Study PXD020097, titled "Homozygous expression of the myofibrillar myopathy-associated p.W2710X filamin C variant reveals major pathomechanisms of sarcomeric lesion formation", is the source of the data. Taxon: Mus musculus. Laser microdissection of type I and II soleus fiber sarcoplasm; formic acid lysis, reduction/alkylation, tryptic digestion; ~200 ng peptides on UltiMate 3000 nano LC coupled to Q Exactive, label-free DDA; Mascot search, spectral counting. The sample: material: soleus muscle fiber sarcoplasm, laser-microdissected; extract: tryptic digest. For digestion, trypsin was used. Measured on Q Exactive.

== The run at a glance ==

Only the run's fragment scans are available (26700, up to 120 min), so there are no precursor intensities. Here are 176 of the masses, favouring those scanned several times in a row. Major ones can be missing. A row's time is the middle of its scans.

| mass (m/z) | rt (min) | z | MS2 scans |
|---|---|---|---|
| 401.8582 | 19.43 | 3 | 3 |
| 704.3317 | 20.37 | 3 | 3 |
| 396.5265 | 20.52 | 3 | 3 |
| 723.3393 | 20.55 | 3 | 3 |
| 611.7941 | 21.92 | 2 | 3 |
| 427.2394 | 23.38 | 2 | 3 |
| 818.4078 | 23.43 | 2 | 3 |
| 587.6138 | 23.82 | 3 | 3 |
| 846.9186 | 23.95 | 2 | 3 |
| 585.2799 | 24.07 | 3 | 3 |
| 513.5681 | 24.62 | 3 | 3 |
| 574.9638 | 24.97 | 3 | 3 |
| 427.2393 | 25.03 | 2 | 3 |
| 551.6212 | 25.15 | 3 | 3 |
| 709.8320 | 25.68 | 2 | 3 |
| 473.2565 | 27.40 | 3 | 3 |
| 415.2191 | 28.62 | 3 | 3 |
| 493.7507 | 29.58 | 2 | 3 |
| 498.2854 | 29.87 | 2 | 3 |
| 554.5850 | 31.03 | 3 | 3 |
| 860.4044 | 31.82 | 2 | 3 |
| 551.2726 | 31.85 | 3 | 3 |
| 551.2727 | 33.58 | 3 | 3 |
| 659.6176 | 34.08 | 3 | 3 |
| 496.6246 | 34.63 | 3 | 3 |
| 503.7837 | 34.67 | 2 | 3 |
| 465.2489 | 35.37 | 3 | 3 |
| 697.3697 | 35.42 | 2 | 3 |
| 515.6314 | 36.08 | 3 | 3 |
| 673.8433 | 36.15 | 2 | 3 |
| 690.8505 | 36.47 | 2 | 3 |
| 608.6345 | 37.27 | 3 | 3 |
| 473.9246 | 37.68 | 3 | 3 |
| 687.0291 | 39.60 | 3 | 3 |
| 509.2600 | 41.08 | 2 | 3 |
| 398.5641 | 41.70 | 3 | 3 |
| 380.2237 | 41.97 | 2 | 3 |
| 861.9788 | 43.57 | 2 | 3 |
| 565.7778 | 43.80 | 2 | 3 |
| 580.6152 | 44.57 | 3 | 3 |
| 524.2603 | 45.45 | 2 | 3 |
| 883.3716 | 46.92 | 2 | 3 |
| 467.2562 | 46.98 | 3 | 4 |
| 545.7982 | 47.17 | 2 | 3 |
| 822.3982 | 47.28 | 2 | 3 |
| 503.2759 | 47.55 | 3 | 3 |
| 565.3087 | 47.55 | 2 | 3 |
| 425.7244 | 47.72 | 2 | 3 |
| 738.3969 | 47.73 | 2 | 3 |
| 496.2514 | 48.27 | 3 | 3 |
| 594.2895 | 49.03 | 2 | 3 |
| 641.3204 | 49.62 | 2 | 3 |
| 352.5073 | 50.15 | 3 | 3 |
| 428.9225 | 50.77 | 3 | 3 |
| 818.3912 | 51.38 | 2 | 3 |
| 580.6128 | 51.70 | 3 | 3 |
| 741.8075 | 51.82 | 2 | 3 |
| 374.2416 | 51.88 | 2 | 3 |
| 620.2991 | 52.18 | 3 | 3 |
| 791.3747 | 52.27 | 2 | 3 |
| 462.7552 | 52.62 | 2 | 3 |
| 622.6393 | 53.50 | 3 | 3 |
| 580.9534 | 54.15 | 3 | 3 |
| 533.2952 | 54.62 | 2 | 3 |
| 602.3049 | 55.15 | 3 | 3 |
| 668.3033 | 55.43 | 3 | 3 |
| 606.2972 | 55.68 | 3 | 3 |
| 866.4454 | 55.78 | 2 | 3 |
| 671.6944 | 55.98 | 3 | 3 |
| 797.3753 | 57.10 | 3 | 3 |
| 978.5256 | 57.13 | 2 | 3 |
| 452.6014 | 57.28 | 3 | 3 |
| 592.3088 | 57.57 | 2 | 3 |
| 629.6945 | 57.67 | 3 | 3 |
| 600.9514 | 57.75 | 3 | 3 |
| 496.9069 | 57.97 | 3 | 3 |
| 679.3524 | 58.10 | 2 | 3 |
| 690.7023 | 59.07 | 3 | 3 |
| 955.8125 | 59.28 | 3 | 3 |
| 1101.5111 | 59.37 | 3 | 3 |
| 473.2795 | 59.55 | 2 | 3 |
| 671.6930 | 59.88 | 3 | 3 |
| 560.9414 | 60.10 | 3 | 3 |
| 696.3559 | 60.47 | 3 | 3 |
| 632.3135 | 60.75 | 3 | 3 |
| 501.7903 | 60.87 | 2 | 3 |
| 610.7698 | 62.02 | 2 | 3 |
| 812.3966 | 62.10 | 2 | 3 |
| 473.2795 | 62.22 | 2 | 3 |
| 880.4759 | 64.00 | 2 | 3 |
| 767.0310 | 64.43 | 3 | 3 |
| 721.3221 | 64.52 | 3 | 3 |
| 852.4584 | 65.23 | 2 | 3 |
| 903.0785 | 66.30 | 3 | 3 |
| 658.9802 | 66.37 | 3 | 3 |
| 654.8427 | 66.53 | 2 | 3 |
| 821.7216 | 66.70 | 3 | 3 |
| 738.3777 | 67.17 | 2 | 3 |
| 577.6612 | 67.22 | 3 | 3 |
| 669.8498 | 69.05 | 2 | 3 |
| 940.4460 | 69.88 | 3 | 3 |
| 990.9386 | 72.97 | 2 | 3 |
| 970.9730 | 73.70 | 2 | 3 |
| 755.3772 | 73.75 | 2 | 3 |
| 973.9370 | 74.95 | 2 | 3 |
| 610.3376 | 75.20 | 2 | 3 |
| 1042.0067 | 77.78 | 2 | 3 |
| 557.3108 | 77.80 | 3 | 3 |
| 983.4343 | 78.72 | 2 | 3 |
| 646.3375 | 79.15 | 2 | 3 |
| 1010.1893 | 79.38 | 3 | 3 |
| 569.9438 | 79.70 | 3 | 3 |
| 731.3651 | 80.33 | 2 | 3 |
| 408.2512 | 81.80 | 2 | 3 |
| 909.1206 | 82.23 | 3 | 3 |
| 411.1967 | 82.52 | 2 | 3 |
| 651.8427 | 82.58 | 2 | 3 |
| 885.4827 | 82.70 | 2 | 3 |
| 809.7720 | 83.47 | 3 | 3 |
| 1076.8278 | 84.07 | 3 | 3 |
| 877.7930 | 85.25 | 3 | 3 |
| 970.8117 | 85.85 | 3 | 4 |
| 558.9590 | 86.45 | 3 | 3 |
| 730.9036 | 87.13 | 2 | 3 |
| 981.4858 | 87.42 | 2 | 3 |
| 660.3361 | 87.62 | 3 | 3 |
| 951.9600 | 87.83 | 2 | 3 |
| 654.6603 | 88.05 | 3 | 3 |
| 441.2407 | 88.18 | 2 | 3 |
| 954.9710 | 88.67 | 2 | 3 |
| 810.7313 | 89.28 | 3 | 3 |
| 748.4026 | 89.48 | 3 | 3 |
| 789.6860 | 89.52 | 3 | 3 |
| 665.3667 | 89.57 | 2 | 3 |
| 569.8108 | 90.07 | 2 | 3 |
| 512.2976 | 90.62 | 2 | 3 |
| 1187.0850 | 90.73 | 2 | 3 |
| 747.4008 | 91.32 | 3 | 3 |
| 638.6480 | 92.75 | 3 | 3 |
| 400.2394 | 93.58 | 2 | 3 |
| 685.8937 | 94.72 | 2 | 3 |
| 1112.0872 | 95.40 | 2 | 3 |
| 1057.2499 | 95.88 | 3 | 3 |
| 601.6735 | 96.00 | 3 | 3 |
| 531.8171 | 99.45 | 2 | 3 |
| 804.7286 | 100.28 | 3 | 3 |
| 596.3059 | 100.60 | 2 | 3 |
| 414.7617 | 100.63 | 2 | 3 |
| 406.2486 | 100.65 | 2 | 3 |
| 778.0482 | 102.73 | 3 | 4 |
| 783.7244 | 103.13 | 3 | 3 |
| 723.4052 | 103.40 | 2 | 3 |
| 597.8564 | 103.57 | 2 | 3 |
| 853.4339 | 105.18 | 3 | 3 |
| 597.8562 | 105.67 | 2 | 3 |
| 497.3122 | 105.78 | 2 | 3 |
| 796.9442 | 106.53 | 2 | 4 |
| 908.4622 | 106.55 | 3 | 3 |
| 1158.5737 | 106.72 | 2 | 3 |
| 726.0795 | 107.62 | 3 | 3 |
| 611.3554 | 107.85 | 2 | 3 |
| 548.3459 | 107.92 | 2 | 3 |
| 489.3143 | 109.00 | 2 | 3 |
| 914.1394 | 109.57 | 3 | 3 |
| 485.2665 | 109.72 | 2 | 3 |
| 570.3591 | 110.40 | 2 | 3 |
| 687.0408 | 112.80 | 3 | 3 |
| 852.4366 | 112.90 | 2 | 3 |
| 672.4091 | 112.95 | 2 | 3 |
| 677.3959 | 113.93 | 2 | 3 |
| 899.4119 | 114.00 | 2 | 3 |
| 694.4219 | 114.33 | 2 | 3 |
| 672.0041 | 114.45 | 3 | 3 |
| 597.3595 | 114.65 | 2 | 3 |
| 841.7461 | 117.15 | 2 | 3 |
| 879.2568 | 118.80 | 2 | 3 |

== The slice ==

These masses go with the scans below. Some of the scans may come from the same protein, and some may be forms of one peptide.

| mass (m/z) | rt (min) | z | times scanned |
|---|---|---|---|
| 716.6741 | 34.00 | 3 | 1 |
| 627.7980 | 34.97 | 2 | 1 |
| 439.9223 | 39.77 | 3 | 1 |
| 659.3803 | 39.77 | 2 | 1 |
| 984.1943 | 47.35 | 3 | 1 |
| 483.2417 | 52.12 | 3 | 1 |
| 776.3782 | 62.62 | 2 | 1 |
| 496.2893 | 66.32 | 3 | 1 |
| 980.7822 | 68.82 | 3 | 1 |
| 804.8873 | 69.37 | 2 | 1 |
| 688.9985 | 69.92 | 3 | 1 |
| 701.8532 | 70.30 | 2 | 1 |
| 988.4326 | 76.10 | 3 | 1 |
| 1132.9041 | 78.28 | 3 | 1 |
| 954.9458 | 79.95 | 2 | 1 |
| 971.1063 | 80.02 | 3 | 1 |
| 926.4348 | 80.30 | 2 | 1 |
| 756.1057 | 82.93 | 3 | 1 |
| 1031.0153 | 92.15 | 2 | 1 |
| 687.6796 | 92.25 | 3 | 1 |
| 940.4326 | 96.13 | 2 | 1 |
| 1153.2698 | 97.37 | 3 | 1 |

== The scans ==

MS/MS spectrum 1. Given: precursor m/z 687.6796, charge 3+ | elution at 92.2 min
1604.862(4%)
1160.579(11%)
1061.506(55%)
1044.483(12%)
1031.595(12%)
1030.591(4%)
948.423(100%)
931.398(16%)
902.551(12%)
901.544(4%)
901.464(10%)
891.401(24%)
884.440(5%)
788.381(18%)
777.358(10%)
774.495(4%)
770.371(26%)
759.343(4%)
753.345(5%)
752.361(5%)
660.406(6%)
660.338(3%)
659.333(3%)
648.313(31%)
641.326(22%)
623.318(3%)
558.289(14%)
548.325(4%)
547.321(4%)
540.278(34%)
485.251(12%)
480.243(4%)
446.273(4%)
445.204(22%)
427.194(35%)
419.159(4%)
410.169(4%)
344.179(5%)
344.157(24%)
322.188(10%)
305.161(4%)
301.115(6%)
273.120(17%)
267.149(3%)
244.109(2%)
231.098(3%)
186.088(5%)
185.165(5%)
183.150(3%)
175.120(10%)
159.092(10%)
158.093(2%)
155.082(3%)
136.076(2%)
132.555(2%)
Peaks accounted for:
- Imm-Y, 136.076
- y1-NH3, 158.093
- y1, 175.120
- internal NA, 186.088
- internal TE, 231.098
- b2, 273.120
- internal GNE, 301.115
- y2-NH3, 305.161
- y2, 322.188
- b3, 344.157
- internal ITE, 344.179
- b4-H2O, 427.194
- b4, 445.204
- y3, 485.251
- b5-H2O, 540.278
- b5, 558.289
- b6-H2O, 641.326
- y4, 648.313
- b6, 659.333
- y5-H2O, 759.343
- b7-H2O, 770.371
- y5, 777.358
- b7, 788.381
- b8-NH3, 884.440
- y6, 891.401
- b8, 901.464
- y7-NH3, 931.398
- y7, 948.423
- y8-NH3, 1044.483
- y8, 1061.506
- y9, 1160.579
Peptide matches:
#1 [+57.0215]-TNATITELVIGNEYYFR, 75%

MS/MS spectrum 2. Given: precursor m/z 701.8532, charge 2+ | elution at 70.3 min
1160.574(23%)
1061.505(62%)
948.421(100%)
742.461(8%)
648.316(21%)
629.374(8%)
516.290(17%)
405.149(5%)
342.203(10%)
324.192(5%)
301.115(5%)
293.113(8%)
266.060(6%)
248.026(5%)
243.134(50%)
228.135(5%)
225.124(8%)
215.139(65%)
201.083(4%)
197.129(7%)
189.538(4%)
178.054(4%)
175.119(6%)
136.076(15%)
Peaks accounted for:
- Imm-Y, 136.076
- y1, 175.119
- a2, 215.139
- b2-H2O, 225.124
- b2, 243.134
- internal EY, 293.113
- internal GNE, 301.115
- b3-H2O, 324.192
- b3, 342.203
- y4, 648.316
- y7, 948.421
- y8, 1061.505
- y9, 1160.574
Peptide matches:
#1 ELVIGNEYYFR, 99%

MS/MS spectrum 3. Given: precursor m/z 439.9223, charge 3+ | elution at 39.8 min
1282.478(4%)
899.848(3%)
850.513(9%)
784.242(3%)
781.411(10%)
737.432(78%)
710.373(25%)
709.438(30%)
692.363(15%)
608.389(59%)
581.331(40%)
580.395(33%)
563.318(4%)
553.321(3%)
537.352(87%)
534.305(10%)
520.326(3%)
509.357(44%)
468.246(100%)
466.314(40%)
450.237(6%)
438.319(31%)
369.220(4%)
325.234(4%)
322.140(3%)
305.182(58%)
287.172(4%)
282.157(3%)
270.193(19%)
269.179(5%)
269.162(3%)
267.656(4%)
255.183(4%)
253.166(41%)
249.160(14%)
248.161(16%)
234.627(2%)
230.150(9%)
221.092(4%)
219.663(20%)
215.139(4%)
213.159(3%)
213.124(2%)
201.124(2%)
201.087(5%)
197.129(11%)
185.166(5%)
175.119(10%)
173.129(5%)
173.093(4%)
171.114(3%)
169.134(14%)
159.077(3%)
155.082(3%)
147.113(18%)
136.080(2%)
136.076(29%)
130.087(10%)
Peaks accounted for: none
Peptide matches: none found

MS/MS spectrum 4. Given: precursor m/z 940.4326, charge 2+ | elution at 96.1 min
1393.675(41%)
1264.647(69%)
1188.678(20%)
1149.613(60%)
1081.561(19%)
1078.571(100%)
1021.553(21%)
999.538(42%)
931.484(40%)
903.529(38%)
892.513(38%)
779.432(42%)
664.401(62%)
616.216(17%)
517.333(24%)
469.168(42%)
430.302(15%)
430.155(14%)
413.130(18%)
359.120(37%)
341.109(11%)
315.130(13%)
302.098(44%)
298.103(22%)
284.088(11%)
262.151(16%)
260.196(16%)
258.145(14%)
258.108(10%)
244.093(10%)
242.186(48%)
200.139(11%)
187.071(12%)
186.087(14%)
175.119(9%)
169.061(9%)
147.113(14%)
Peaks accounted for:
- y1, 147.113
- internal GE-H2O, 169.061
- internal GQ, 186.087
- internal GE, 187.071
- y2-H2O, 242.186
- internal GEG, 244.093
- internal QE, 258.108
- internal SGL, 258.145
- y2, 260.196
- b3-H2O, 284.088
- b3, 302.098
- internal EGQ, 315.130
- b4-H2O, 341.109
- b4, 359.120
- internal GQED, 430.155
- y4, 430.302
- b5-H2O, 469.168
- y5, 517.333
- b6, 616.216
- y6, 664.401
- y7, 779.432
- y8, 892.513
- y9, 1021.553
- y10, 1078.571
- y11, 1149.613
- y12, 1264.647
- y13, 1393.675
Peptide matches:
#1 [+27.9949]-SGEGQEDAGELDFSGLLK, 75%
#2 S[+27.9949]GEGQEDAGELDFSGLLK, 10%
The peaks do not settle the modification site.

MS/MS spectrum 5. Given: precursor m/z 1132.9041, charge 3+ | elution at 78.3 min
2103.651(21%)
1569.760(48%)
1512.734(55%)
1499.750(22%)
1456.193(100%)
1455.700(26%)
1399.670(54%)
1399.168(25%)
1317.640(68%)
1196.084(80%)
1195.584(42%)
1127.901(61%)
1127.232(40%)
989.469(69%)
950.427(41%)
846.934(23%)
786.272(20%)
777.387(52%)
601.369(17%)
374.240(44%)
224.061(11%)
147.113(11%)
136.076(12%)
Peaks accounted for:
- Imm-Y, 136.076
- y1, 147.113
- y3, 374.240
- y5, 601.369
- b6, 777.387
- y15²⁺, 846.934
- b8, 989.469
- precursor-NH3³⁺, 1127.232
- b21²⁺, 1195.584
- b21²⁺ isotope, 1196.084
- b26²⁺, 1455.700
Peptide matches:
#1 [+57.0215]-IRAESYPDSSTLVIDVAERDDSGVYNINLK, 35%

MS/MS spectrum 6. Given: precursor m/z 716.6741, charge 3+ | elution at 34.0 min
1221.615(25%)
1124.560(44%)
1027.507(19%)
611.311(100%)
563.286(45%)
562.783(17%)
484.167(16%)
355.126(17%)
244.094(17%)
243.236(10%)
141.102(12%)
Peaks accounted for:
- internal EN, 244.094
- b3-H2O, 355.126
- b4-H2O, 484.167
- y9²⁺, 562.783
- y10²⁺, 611.311
- y8, 1027.507
- y9, 1124.560
- y10, 1221.615
Peptide matches:
#1 EENEVSAPAPPPEEPNK[+57.0215]EK, 10%
#2 EENEVSAPAPPPEE[+57.0215]PNKEK, 10%
#3 EENEVSAPAPPPE[+57.0215]EPNKEK, 10%
#4 EENEVSAPAPPPEEPNKE[+57.0215]K, 10%
The peaks do not settle the modification site.

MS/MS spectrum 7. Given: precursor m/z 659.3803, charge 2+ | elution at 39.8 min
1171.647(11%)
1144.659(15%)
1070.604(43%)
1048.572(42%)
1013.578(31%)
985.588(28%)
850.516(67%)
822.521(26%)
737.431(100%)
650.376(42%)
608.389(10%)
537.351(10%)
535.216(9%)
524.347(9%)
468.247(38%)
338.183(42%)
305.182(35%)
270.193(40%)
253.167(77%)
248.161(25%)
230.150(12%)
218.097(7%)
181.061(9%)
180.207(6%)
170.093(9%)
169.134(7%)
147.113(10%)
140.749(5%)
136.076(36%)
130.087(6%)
Peaks accounted for:
- y1-NH3, 130.087
- Imm-Y, 136.076
- y1, 147.113
- y2-H2O, 230.150
- y2, 248.161
- b2-NH3, 253.167
- b2, 270.193
- y3, 305.182
- y4, 468.247
- b5, 537.351
- b6, 608.389
- precursor-H2O²⁺, 650.376
- a8, 822.521
- b8, 850.516
- a9, 985.588
- b9, 1013.578
- y10, 1048.572
- b10, 1070.604
- b11, 1171.647
Peptide matches:
#1 LRPVAAE[+14.0157]VYGTK, 30%

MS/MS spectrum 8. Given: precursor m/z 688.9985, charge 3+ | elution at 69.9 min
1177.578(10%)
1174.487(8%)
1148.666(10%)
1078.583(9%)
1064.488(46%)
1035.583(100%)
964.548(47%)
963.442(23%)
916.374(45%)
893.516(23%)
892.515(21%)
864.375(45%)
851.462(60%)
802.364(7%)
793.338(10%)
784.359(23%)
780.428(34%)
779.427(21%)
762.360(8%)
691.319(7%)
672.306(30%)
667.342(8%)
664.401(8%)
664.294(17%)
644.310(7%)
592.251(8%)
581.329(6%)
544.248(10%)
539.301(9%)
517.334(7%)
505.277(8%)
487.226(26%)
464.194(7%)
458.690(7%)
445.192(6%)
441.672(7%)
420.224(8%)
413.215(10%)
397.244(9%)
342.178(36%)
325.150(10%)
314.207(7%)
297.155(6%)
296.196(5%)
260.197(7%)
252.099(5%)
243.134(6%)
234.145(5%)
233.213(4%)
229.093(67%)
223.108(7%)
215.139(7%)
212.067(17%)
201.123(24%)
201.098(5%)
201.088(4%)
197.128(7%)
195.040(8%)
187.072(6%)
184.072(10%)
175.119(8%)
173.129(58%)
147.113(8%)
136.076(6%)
Peaks accounted for:
- y1, 147.113
- y2, 260.197
- b8²⁺, 458.690
- b4, 487.226
- y5, 517.334
- b5, 544.248
- a6, 644.310
- y6, 664.401
- b6, 672.306
- y7, 779.427
- y8, 892.515
- y8 isotope, 893.516
- b8, 916.374
- y10, 1078.583
Peptide matches:
#1 [+57.0215]-RSGEGQEDAGELDFSGLLK, 70%

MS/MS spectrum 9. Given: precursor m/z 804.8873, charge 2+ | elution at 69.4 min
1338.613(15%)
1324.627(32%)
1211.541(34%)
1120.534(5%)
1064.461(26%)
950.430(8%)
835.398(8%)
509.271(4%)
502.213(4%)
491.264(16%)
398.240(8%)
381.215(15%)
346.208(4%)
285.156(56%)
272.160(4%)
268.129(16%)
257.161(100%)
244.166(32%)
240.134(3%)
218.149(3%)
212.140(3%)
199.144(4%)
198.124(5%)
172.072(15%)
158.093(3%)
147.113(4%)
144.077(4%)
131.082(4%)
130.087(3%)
Peaks accounted for:
- y1-NH3, 130.087
- a1, 144.077
- y1, 147.113
- b1, 172.072
- y2, 218.149
- a2, 257.161
- b2-NH3, 268.129
- b2, 285.156
- b3-NH3, 381.215
- b3, 398.240
- y4, 491.264
- y7, 835.398
- y8, 950.430
- y9, 1064.461
- y10, 1211.541
- y11, 1324.627
Peptide matches:
#1 [+57.0215]-NLLFNDNTEC[+57.0215]LAK, 65%

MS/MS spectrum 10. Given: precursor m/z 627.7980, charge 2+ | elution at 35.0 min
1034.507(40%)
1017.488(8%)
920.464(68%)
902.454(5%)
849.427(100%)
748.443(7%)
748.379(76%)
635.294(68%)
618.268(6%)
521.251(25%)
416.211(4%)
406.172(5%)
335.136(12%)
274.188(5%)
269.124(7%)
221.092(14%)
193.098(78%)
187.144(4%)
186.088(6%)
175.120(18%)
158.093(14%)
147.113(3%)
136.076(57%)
Peaks accounted for:
- Imm-Y, 136.076
- y1-NH3, 158.093
- y1, 175.120
- internal NA, 186.088
- a2, 193.098
- b2, 221.092
- y2, 274.188
- b3, 335.136
- b4, 406.172
- y7-H2O²⁺, 416.211
- y4, 521.251
- y5-NH3, 618.268
- y5, 635.294
- y6, 748.379
- y7, 849.427
- y8-H2O, 902.454
- y8, 920.464
- y9-NH3, 1017.488
- y9, 1034.507
Peptide matches:
#1 GYNATLNC[+57.0215]SVR, 99%

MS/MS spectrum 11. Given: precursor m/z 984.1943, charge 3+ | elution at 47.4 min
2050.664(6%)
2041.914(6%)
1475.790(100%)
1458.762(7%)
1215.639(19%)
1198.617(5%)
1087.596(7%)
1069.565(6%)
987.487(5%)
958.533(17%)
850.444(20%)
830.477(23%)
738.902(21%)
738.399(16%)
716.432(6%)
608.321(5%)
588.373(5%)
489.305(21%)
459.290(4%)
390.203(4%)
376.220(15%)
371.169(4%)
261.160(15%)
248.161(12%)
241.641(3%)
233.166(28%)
Peaks accounted for: none
Peptide matches: unknown

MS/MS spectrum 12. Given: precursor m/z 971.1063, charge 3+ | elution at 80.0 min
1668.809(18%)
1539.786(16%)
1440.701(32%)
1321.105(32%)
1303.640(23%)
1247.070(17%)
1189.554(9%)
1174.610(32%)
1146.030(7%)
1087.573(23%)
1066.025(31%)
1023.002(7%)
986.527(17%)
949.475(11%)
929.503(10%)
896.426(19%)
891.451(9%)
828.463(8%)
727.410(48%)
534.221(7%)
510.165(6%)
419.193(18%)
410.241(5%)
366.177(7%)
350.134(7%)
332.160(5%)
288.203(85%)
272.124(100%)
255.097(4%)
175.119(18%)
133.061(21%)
Peaks accounted for:
- y1, 175.119
- b2-NH3, 255.097
- b2, 272.124
- y2, 288.203
- internal FDS, 350.134
- internal EVH, 366.177
- b3, 419.193
- internal FDSC[+57.0215], 510.165
- b4, 534.221
- y6, 727.410
- y7, 828.463
- y16²⁺, 891.451
- y8, 929.503
- y9, 986.527
- y19²⁺, 1066.025
- y10, 1087.573
- y20²⁺, 1146.030
- y11, 1174.610
- y21²⁺, 1189.554
- y22²⁺, 1247.070
- y12, 1303.640
- y13, 1440.701
- y14, 1539.786
- y15, 1668.809
Peptide matches:
#1 DK[+27.9949]FDSC[+57.0215]SFDLEVHESTGTTPNIDIR, 50%
#2 [+27.9949]-DKFDSC[+57.0215]SFDLEVHESTGTTPNIDIR, 40%
The peaks do not settle the modification site.

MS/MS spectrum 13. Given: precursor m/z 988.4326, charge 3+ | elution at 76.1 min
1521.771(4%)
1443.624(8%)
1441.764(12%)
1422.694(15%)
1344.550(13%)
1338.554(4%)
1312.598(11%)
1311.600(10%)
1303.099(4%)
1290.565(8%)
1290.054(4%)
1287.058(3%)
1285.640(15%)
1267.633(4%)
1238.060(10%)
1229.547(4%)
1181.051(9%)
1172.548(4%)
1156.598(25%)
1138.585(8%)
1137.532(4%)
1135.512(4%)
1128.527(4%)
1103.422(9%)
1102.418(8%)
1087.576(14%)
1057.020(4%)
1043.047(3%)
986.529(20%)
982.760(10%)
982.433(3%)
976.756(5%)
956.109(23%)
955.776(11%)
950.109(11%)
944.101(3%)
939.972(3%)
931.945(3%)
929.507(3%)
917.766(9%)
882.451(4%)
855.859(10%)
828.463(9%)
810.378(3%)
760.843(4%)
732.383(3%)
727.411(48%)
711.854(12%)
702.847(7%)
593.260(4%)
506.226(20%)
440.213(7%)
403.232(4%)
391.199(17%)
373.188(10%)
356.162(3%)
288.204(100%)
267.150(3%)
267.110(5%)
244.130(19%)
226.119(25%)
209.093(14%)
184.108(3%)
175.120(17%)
Peaks accounted for:
- y1, 175.120
- b2-H2O, 226.119
- b2, 244.130
- internal HE, 267.110
- y2, 288.204
- b3-H2O, 373.188
- b3, 391.199
- y3, 403.232
- internal PNID, 440.213
- b4, 506.226
- b5, 593.260
- y13-H3PO4²⁺, 711.854
- y6, 727.411
- y13²⁺, 760.843
- y14²⁺, 810.378
- y7, 828.463
- y16-H3PO4²⁺, 882.451
- y8, 929.507
- y17-H3PO4²⁺, 939.972
- precursor-H3PO4³⁺, 955.776
- precursor-H3PO4³⁺ isotope, 956.109
- precursor-H2O³⁺, 982.433
- precursor-NH3³⁺, 982.760
- y9, 986.529
- y19-H3PO4²⁺, 1057.020
- y10, 1087.576
- b9, 1102.418
- b9 isotope, 1103.422
- y11-H3PO4, 1156.598
- y21²⁺, 1229.547
- y22-H3PO4²⁺, 1238.060
- y12-H3PO4, 1285.640
- y22²⁺, 1287.058
- y23-H3PO4²⁺, 1311.600
- b23²⁺, 1338.554
- b11, 1344.550
- y13-H3PO4, 1422.694
- b12, 1443.624
- y14-H3PO4, 1521.771
Peptide matches:
#1 DKFDSC[+57.0215]SFDLEVHES[+79.9663]TGTTPNIDIR, 95%

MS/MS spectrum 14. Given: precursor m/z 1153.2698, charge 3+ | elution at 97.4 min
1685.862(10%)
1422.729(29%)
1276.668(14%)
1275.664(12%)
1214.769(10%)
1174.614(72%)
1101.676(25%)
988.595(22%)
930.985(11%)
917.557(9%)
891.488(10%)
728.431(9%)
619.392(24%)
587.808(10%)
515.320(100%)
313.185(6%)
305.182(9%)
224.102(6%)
Peaks accounted for:
- y3, 305.182
- y5, 515.320
- y11²⁺, 587.808
- b5, 619.392
- y7, 728.431
- y8, 891.488
- b8, 917.557
- b9, 988.595
- b10, 1101.676
- y11, 1174.614
- b11, 1214.769
- y12, 1275.664
- y12 isotope, 1276.668
- y13, 1422.729
Peptide matches:
#1 IHK[+27.9949]LVIANALIEDEGEYVFTPDAYNVPLSAK, 30%
#2 [+27.9949]-IHKLVIANALIEDEGEYVFTPDAYNVPLSAK, 5%
The peaks do not settle the modification site.

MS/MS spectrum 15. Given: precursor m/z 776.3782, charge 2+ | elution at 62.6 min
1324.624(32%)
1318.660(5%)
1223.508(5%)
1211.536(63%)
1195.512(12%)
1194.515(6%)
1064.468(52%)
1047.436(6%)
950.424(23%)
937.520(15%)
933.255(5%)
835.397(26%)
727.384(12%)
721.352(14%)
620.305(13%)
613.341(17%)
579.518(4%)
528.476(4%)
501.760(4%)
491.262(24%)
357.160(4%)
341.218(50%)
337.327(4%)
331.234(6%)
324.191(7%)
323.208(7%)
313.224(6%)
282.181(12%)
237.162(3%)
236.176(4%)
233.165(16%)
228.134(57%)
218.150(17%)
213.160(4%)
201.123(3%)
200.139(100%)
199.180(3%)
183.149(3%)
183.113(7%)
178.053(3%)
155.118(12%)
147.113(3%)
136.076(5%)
Peaks accounted for:
- y1, 147.113
- a2, 200.139
- y2-NH3, 201.123
- y2, 218.150
- b2, 228.134
- a3, 313.224
- b3-H2O, 323.208
- b3-NH3, 324.191
- y3, 331.234
- b3, 341.218
- y4, 491.262
- y5, 620.305
- y6, 721.352
- y7, 835.397
- y8, 950.424
- y9-NH3, 1047.436
- y9, 1064.468
- y10-NH3, 1194.515
- y10, 1211.536
- y11, 1324.624
Peptide matches:
#1 NLLFNDNTEC[+57.0215]LAK, 99%

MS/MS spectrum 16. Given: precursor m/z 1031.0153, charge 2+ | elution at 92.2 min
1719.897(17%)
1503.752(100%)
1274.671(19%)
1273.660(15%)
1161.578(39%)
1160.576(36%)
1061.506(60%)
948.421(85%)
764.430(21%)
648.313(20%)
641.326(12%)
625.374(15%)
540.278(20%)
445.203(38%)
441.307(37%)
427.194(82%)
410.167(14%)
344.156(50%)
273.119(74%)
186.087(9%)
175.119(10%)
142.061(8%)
Against scan 2, the neutral mass is about 658.32 Da heavier. The peaks in common include that scan's y1, y4, y7, y8 and y9.
Peaks accounted for:
- y1, 175.119
- internal NA, 186.087
- b2, 273.119
- b3, 344.156
- b4-H2O, 427.194
- b4, 445.203
- b5-H2O, 540.278
- b6-H2O, 641.326
- y4, 648.313
- y7, 948.421
- y8, 1061.506
- y9, 1160.576
- y9 isotope, 1161.578
- y10, 1273.660
- y10 isotope, 1274.671
- y12, 1503.752
Peptide matches:
#1 [+57.0215]-TNATITELVIGNEYYFR, 70%

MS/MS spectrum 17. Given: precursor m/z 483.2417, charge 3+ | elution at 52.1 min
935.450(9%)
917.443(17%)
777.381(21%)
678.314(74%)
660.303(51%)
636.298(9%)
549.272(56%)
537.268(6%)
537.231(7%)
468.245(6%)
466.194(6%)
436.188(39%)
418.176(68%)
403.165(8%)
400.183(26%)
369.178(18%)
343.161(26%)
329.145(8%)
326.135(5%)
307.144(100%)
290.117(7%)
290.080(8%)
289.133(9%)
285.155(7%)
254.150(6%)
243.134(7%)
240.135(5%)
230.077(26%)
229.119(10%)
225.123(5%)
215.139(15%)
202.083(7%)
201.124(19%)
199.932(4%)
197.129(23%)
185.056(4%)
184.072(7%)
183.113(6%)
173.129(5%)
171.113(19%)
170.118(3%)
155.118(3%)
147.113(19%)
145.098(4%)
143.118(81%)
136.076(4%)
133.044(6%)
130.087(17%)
Peaks accounted for:
- y1-NH3, 130.087
- Imm-C(cam), 133.044
- a2, 143.118
- y1, 147.113
- b2, 171.113
- internal TV-CO, 173.129
- internal TV-H2O, 183.113
- internal TV, 201.124
- internal ND-CO, 202.083
- internal EI-CO, 215.139
- internal EI-H2O, 225.123
- internal DL, 229.119
- internal ND, 230.077
- internal EI, 243.134
- b3, 285.155
- y2-H2O, 289.133
- internal EC[+57.0215], 290.080
- y2-NH3, 290.117
- y2, 307.144
- internal VND, 329.145
- internal NDL, 343.161
- b4, 400.183
- internal IEC[+57.0215], 403.165
- y3-H2O, 418.176
- y3, 436.188
- y4, 549.272
- y5-H2O, 660.303
- y5, 678.314
- y6, 777.381
- y8-H2O, 917.443
- y8, 935.450
Peptide matches:
#1 AVNDLGTVEIEC[+57.0215]K, 99%

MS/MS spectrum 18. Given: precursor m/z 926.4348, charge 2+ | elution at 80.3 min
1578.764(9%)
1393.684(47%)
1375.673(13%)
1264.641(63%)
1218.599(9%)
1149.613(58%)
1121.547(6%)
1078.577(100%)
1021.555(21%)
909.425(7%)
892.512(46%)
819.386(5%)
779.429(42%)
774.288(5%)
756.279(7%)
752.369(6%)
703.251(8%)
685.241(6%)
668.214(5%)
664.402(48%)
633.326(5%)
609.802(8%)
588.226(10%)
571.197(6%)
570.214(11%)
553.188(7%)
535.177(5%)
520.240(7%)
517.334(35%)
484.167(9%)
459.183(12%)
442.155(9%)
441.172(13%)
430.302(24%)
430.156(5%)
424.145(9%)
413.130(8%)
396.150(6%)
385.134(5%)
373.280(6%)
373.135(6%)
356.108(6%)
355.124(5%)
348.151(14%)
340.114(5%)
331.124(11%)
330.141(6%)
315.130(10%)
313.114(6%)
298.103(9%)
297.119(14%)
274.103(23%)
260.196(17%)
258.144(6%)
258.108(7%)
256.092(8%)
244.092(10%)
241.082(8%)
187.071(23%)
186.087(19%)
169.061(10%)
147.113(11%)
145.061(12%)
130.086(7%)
Peaks accounted for:
- y1-NH3, 130.086
- b2, 145.061
- y1, 147.113
- internal GE-H2O, 169.061
- internal GQ, 186.087
- internal GE, 187.071
- internal GEG, 244.092
- b3-H2O, 256.092
- internal QE, 258.108
- internal SGL, 258.144
- y2, 260.196
- b3, 274.103
- internal EGQ-H2O, 297.119
- b4-H2O, 313.114
- internal EGQ, 315.130
- b4, 331.124
- internal QED-H2O, 355.124
- internal QED, 373.135
- y3, 373.280
- internal GQED, 430.156
- y4, 430.302
- b5-H2O, 441.172
- b5-NH3, 442.155
- b5, 459.183
- y5, 517.334
- b6-H2O, 570.214
- b6-NH3, 571.197
- b6, 588.226
- y6, 664.402
- b7-H2O, 685.241
- b7, 703.251
- y14-H2O²⁺, 752.369
- b8-H2O, 756.279
- b8, 774.288
- y7, 779.429
- y8, 892.512
- y9, 1021.555
- y10, 1078.577
- y11, 1149.613
- y12, 1264.641
- y13-H2O, 1375.673
- y13, 1393.684
- y15, 1578.764
Peptide matches:
#1 SGEGQEDAGELDFSGLLK, 99%

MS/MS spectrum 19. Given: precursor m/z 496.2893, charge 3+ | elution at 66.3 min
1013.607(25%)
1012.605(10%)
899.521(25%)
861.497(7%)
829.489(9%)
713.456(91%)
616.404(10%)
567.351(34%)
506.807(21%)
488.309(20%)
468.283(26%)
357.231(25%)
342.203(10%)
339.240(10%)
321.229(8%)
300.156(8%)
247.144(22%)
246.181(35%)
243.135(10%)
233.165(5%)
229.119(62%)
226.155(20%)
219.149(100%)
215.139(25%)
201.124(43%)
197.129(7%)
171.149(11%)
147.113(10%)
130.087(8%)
Peaks accounted for:
- y1-NH3, 130.087
- y1, 147.113
- internal VE-CO, 201.124
- internal EL-CO, 215.139
- a2, 219.149
- internal PK, 226.155
- internal VE, 229.119
- internal EL, 243.135
- y2, 246.181
- b2, 247.144
- internal LAD, 300.156
- internal PKL, 339.240
- internal VEL, 342.203
- y6²⁺, 357.231
- internal PKLE, 468.283
- y4, 488.309
- y9²⁺, 506.807
- internal PKLEV, 567.351
- y5, 616.404
- y6, 713.456
- y8, 899.521
- y9, 1012.605
Peptide matches:
#1 FVVELADPKLEVK, 99%

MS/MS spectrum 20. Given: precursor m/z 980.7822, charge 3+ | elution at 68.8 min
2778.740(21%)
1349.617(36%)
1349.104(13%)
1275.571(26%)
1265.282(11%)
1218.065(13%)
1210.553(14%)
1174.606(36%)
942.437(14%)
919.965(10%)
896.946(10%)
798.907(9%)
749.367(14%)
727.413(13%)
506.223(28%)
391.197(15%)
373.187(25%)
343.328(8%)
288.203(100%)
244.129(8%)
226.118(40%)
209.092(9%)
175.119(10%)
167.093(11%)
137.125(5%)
Peaks accounted for:
- y1, 175.119
- b2-H2O, 226.118
- b2, 244.129
- y2, 288.203
- b3-H2O, 373.187
- b3, 391.197
- b4, 506.223
- y6, 727.413
- y13²⁺, 749.367
- y14²⁺, 798.907
- y16²⁺, 919.965
- y24³⁺, 942.437
- y11, 1174.606
- y21²⁺, 1218.065
- y22²⁺, 1275.571
- y23²⁺, 1349.104
- y23²⁺ isotope, 1349.617
Peptide matches:
#1 DKFDSC[+57.0215]SFDLEVH[+57.0215]ESTGTTPNIDIR, 30%
#2 DKFDSC[+57.0215]SFDLEVHE[+57.0215]STGTTPNIDIR, 5%
The peaks do not settle the modification site.

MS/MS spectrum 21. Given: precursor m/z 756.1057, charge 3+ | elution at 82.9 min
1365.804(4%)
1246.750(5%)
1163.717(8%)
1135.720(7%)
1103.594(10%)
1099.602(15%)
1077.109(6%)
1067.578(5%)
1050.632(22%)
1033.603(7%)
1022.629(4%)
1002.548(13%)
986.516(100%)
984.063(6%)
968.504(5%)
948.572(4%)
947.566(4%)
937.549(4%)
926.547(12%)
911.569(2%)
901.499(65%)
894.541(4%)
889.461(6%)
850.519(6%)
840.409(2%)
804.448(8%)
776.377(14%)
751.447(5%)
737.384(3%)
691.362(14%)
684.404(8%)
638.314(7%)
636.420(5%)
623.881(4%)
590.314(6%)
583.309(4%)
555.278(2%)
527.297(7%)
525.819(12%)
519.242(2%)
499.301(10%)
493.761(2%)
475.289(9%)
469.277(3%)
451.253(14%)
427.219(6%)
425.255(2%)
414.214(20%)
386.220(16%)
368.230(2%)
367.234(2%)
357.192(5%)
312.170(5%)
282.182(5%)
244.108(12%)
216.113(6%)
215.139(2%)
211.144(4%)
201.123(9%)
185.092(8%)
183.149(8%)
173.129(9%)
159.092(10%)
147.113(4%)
Peaks accounted for:
- y1, 147.113
- a2, 173.129
- internal PL-CO, 183.149
- b2, 201.123
- internal PL, 211.144
- internal IT, 215.139
- b3-H2O, 282.182
- internal PLK[+27.9949], 367.234
- internal PLTD, 427.219
- y8²⁺, 451.253
- y4, 475.289
- b9²⁺, 525.819
- internal PLTDQ, 555.278
- y5, 590.314
- b11-H2O²⁺, 623.881
- b6, 684.404
- y6, 691.362
- y7, 804.448
- b8, 894.541
- y8, 901.499
- y16²⁺, 926.547
- y17²⁺, 984.063
- y9, 1002.548
- a9, 1022.629
- y18²⁺, 1033.603
- b9, 1050.632
- y19²⁺, 1077.109
- y10, 1103.594
- a10, 1135.720
- b10, 1163.717
- b11-H2O, 1246.750
- b12, 1365.804
Peptide matches:
#1 LSVDLRPLK[+27.9949]ITTPLTDQTVK, 90%

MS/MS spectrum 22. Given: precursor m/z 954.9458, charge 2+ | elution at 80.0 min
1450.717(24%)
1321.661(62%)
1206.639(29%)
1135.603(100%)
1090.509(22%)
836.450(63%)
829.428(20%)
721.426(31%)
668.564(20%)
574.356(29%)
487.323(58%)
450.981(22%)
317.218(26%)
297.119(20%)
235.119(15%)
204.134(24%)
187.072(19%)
Peaks accounted for: none
Peptide matches: no confident match

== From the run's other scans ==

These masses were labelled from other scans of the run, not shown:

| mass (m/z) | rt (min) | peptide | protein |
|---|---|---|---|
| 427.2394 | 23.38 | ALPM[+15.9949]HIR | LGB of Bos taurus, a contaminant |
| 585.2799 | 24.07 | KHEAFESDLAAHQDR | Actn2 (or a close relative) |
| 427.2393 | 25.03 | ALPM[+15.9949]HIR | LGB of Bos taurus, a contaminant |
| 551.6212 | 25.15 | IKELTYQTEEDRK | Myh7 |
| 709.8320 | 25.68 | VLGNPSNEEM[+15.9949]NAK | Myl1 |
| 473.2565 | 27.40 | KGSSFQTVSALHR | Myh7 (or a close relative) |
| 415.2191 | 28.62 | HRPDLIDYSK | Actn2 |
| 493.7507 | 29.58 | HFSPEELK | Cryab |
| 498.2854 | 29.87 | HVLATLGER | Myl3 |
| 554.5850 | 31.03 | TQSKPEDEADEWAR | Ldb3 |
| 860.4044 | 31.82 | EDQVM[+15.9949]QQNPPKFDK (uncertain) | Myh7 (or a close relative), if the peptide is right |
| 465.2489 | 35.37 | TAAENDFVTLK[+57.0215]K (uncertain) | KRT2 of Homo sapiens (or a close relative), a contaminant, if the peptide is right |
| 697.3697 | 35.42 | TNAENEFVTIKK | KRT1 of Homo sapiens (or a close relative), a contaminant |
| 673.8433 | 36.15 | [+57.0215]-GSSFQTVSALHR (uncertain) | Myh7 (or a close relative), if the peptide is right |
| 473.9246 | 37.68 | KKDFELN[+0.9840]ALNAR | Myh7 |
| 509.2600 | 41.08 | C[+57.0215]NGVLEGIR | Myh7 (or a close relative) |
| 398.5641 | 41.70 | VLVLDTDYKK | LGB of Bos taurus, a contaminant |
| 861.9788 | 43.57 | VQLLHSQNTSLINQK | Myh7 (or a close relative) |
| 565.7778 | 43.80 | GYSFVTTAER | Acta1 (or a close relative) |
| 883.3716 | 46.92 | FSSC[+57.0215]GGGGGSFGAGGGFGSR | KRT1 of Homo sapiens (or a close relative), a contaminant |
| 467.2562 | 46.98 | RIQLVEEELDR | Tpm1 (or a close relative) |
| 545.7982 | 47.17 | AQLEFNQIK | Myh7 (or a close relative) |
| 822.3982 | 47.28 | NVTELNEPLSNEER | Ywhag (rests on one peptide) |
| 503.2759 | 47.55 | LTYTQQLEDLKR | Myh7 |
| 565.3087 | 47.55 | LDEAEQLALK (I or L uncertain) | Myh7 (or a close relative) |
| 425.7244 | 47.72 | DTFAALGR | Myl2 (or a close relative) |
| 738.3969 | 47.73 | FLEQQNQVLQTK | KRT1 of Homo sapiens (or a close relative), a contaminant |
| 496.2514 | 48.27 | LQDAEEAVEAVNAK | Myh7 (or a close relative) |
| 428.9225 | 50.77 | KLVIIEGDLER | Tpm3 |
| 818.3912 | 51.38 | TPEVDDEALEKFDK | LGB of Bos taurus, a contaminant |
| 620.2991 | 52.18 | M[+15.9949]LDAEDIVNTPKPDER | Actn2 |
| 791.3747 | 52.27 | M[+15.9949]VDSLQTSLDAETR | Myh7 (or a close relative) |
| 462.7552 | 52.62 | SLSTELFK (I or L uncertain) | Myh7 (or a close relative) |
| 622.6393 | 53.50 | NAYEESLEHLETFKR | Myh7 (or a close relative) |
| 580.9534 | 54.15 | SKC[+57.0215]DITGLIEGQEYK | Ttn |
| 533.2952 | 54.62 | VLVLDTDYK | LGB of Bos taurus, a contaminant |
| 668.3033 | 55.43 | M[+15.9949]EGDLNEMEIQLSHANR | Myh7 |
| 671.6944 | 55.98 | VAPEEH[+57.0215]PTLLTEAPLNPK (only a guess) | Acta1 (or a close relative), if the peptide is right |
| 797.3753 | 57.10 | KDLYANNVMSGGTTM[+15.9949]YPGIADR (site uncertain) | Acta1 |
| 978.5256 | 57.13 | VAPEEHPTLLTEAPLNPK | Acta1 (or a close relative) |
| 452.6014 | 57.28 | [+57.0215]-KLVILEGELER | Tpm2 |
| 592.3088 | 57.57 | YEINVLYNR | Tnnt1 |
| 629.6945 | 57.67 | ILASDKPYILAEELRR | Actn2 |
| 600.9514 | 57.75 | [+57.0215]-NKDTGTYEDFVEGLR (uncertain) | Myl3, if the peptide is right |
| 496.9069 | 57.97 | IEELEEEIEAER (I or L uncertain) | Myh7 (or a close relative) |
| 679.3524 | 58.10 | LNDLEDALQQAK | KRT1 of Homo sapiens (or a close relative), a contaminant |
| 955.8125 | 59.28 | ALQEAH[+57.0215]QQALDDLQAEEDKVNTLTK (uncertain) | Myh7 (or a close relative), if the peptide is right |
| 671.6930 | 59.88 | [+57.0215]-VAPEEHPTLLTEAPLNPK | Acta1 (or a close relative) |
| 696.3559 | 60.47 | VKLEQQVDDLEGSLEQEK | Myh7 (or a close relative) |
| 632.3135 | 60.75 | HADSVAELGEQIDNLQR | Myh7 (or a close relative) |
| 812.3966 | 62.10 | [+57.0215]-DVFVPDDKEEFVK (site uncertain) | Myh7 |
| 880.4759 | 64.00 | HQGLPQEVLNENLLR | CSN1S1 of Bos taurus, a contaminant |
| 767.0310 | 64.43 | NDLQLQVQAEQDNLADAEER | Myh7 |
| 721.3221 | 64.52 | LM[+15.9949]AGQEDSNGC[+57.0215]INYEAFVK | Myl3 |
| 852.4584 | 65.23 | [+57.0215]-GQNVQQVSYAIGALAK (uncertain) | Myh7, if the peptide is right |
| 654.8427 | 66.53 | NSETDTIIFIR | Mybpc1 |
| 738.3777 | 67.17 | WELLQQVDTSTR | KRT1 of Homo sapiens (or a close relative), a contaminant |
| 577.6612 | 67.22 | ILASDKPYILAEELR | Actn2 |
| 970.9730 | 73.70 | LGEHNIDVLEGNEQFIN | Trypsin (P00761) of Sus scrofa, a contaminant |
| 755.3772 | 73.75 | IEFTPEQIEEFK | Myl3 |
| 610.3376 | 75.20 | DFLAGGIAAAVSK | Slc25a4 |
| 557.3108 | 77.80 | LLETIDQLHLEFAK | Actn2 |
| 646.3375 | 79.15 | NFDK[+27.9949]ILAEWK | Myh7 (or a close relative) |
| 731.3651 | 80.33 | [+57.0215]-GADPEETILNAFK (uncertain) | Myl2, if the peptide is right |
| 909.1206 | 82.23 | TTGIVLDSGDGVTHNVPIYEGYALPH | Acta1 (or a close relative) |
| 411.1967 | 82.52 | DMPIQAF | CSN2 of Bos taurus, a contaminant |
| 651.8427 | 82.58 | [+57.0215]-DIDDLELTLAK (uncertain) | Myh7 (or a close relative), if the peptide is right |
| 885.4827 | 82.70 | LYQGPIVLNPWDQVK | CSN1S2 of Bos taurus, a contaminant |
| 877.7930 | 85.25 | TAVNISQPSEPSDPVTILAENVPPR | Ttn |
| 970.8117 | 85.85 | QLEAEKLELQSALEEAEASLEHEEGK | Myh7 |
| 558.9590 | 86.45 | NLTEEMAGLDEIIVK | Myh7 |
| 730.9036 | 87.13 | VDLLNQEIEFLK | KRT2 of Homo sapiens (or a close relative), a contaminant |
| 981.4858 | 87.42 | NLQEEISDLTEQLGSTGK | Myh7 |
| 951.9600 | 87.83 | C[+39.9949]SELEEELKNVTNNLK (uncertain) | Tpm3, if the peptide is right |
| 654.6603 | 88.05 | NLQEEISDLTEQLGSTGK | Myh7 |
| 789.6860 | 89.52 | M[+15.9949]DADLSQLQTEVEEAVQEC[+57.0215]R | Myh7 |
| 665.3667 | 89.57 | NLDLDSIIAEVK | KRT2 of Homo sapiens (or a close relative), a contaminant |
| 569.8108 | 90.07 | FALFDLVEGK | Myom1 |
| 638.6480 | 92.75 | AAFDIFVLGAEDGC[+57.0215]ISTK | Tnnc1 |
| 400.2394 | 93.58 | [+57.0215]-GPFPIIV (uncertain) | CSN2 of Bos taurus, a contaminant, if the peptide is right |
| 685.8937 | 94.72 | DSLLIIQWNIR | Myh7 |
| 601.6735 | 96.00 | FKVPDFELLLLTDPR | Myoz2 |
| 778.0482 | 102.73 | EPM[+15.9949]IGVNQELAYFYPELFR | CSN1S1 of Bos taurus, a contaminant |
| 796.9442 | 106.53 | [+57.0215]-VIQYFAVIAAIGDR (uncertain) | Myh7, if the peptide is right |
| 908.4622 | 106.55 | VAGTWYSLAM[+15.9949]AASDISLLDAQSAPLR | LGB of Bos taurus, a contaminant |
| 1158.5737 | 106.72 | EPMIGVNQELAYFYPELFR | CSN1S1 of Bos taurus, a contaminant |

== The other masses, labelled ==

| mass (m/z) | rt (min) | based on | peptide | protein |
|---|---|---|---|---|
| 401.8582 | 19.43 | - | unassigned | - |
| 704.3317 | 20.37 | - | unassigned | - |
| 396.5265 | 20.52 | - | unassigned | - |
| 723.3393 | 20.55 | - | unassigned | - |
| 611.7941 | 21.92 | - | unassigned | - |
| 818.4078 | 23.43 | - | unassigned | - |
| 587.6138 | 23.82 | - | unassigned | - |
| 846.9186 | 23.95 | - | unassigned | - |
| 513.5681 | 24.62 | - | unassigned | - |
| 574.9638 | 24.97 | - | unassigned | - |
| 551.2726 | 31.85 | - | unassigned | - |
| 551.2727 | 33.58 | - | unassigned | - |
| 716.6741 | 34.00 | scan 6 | EENEVSAPAPPPEEPNK[+57.0215]EK (only a guess) | Mybpc1, if the peptide is right |
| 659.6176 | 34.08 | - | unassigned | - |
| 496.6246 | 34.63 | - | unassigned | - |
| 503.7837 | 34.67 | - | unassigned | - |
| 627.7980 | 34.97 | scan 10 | GYNATLNC[+57.0215]SVR | Mybpc1 |
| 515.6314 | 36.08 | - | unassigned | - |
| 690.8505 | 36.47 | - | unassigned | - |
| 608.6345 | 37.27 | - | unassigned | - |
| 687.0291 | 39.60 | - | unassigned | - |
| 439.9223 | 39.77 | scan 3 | unassigned | - |
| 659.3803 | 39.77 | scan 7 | LRPVAAE[+14.0157]VYGTK (only a guess) | Ltf, if the peptide is right |
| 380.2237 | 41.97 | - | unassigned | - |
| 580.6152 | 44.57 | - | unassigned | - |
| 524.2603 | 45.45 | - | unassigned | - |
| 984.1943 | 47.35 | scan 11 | unassigned | - |
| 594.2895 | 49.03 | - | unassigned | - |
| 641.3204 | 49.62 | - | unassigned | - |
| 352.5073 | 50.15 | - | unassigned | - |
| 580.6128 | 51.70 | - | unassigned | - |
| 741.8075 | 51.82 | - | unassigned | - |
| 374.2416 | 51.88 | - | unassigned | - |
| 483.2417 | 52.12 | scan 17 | AVNDLGTVEIEC[+57.0215]K | Mybpc1 |
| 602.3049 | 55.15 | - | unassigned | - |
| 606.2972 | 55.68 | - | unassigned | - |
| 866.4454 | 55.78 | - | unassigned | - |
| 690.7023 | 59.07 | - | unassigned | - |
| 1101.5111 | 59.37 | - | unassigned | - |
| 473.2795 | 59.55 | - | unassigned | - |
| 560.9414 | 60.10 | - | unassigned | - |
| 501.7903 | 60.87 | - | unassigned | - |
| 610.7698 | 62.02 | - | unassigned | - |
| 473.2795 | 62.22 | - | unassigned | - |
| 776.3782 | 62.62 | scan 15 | NLLFNDNTEC[+57.0215]LAK | Ltf |
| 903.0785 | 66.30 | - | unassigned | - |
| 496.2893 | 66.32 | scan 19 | FVVELADPKLEVK | Mybpc1 |
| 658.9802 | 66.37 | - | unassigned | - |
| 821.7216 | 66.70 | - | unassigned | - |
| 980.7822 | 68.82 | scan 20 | DKFDSC[+57.0215]SFDLEVH[+57.0215]ESTGTTPNIDIR (only a guess) | Mybpc1, if the peptide is right |
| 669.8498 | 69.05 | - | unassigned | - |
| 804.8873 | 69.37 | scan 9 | [+57.0215]-NLLFNDNTEC[+57.0215]LAK (uncertain) | Ltf, if the peptide is right |
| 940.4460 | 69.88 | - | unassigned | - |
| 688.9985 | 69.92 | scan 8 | [+57.0215]-RSGEGQEDAGELDFSGLLK (uncertain) | Mybpc1, if the peptide is right |
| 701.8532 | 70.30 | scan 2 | ELVIGNEYYFR | Mybpc1 |
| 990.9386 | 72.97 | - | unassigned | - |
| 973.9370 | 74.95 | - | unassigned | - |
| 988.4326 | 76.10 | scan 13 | DKFDSC[+57.0215]SFDLEVHES[+79.9663]TGTTPNIDIR | Mybpc1 |
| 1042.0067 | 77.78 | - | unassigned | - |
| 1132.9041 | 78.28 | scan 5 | [+57.0215]-IRAESYPDSSTLVIDVAERDDSGVYNINLK (only a guess) | Mybpc1, if the peptide is right |
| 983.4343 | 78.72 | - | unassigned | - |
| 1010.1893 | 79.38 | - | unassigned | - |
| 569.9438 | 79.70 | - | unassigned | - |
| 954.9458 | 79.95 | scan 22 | unassigned | - |
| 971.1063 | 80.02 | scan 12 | DK[+27.9949]FDSC[+57.0215]SFDLEVHESTGTTPNIDIR (site uncertain) | Mybpc1 |
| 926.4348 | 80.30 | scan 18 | SGEGQEDAGELDFSGLLK | Mybpc1 |
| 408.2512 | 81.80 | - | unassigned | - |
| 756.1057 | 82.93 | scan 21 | LSVDLRPLK[+27.9949]ITTPLTDQTVK | Mybpc1 |
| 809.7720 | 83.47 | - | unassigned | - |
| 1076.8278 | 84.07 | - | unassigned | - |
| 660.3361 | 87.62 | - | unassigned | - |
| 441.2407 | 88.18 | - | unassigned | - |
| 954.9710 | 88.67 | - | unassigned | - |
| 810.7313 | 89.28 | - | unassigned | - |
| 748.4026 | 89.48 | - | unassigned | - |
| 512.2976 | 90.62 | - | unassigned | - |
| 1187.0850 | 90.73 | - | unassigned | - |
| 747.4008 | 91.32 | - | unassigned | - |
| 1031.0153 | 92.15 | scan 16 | [+57.0215]-TNATITELVIGNEYYFR (uncertain) | Mybpc1, if the peptide is right |
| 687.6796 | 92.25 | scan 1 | [+57.0215]-TNATITELVIGNEYYFR (uncertain) | Mybpc1, if the peptide is right |
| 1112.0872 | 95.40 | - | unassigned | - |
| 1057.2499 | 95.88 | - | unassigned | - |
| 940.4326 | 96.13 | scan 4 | [+27.9949]-SGEGQEDAGELDFSGLLK (site uncertain) | Mybpc1 |
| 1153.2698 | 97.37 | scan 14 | IHK[+27.9949]LVIANALIEDEGEYVFTPDAYNVPLSAK (only a guess) | Mybpc1, if the peptide is right |
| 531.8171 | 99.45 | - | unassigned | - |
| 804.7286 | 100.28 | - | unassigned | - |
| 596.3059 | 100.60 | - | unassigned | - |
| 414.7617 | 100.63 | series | likely an ethoxylated polymer, in a series 44.026 Da apart in neutral mass | - |
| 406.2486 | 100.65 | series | likely an ethoxylated polymer, in a series 44.026 Da apart in neutral mass | - |
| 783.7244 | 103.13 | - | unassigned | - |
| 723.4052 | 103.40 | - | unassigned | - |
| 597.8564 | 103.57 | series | likely an ethoxylated polymer, in a series 44.026 Da apart in neutral mass | - |
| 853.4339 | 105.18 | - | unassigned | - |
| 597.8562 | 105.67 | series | likely an ethoxylated polymer, in a series 44.026 Da apart in neutral mass | - |
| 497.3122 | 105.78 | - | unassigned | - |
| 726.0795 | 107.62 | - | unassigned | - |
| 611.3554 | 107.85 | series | likely an ethoxylated polymer, in a series 44.026 Da apart in neutral mass | - |
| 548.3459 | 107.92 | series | likely an ethoxylated polymer, in a series 44.026 Da apart in neutral mass | - |
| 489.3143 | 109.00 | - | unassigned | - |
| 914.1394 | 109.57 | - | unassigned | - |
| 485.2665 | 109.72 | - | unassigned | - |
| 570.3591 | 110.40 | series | likely an ethoxylated polymer, in a series 44.026 Da apart in neutral mass | - |
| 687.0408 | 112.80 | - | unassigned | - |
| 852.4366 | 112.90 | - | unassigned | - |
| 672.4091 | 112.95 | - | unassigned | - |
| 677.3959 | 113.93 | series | likely an ethoxylated polymer, in a series 44.026 Da apart in neutral mass | - |
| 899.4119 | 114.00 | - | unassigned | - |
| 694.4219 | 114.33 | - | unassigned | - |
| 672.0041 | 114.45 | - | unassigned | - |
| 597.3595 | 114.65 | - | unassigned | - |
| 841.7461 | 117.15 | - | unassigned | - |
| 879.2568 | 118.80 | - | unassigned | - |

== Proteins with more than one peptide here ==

- Scans 2, 4, 10, 12, 13, 17, 18, 19 and 21: 7 peptides of Myosin-binding protein C, slow-type (Mybpc1, Q6P6L5). These scans cover residues 149-173, 179-196, 273-285, 427-446, 977-987, 1044-1054 and 1104-1116 of its 1124 residues. Scans 1, 5, 6, 8, 14, 16 and 20 may belong here too.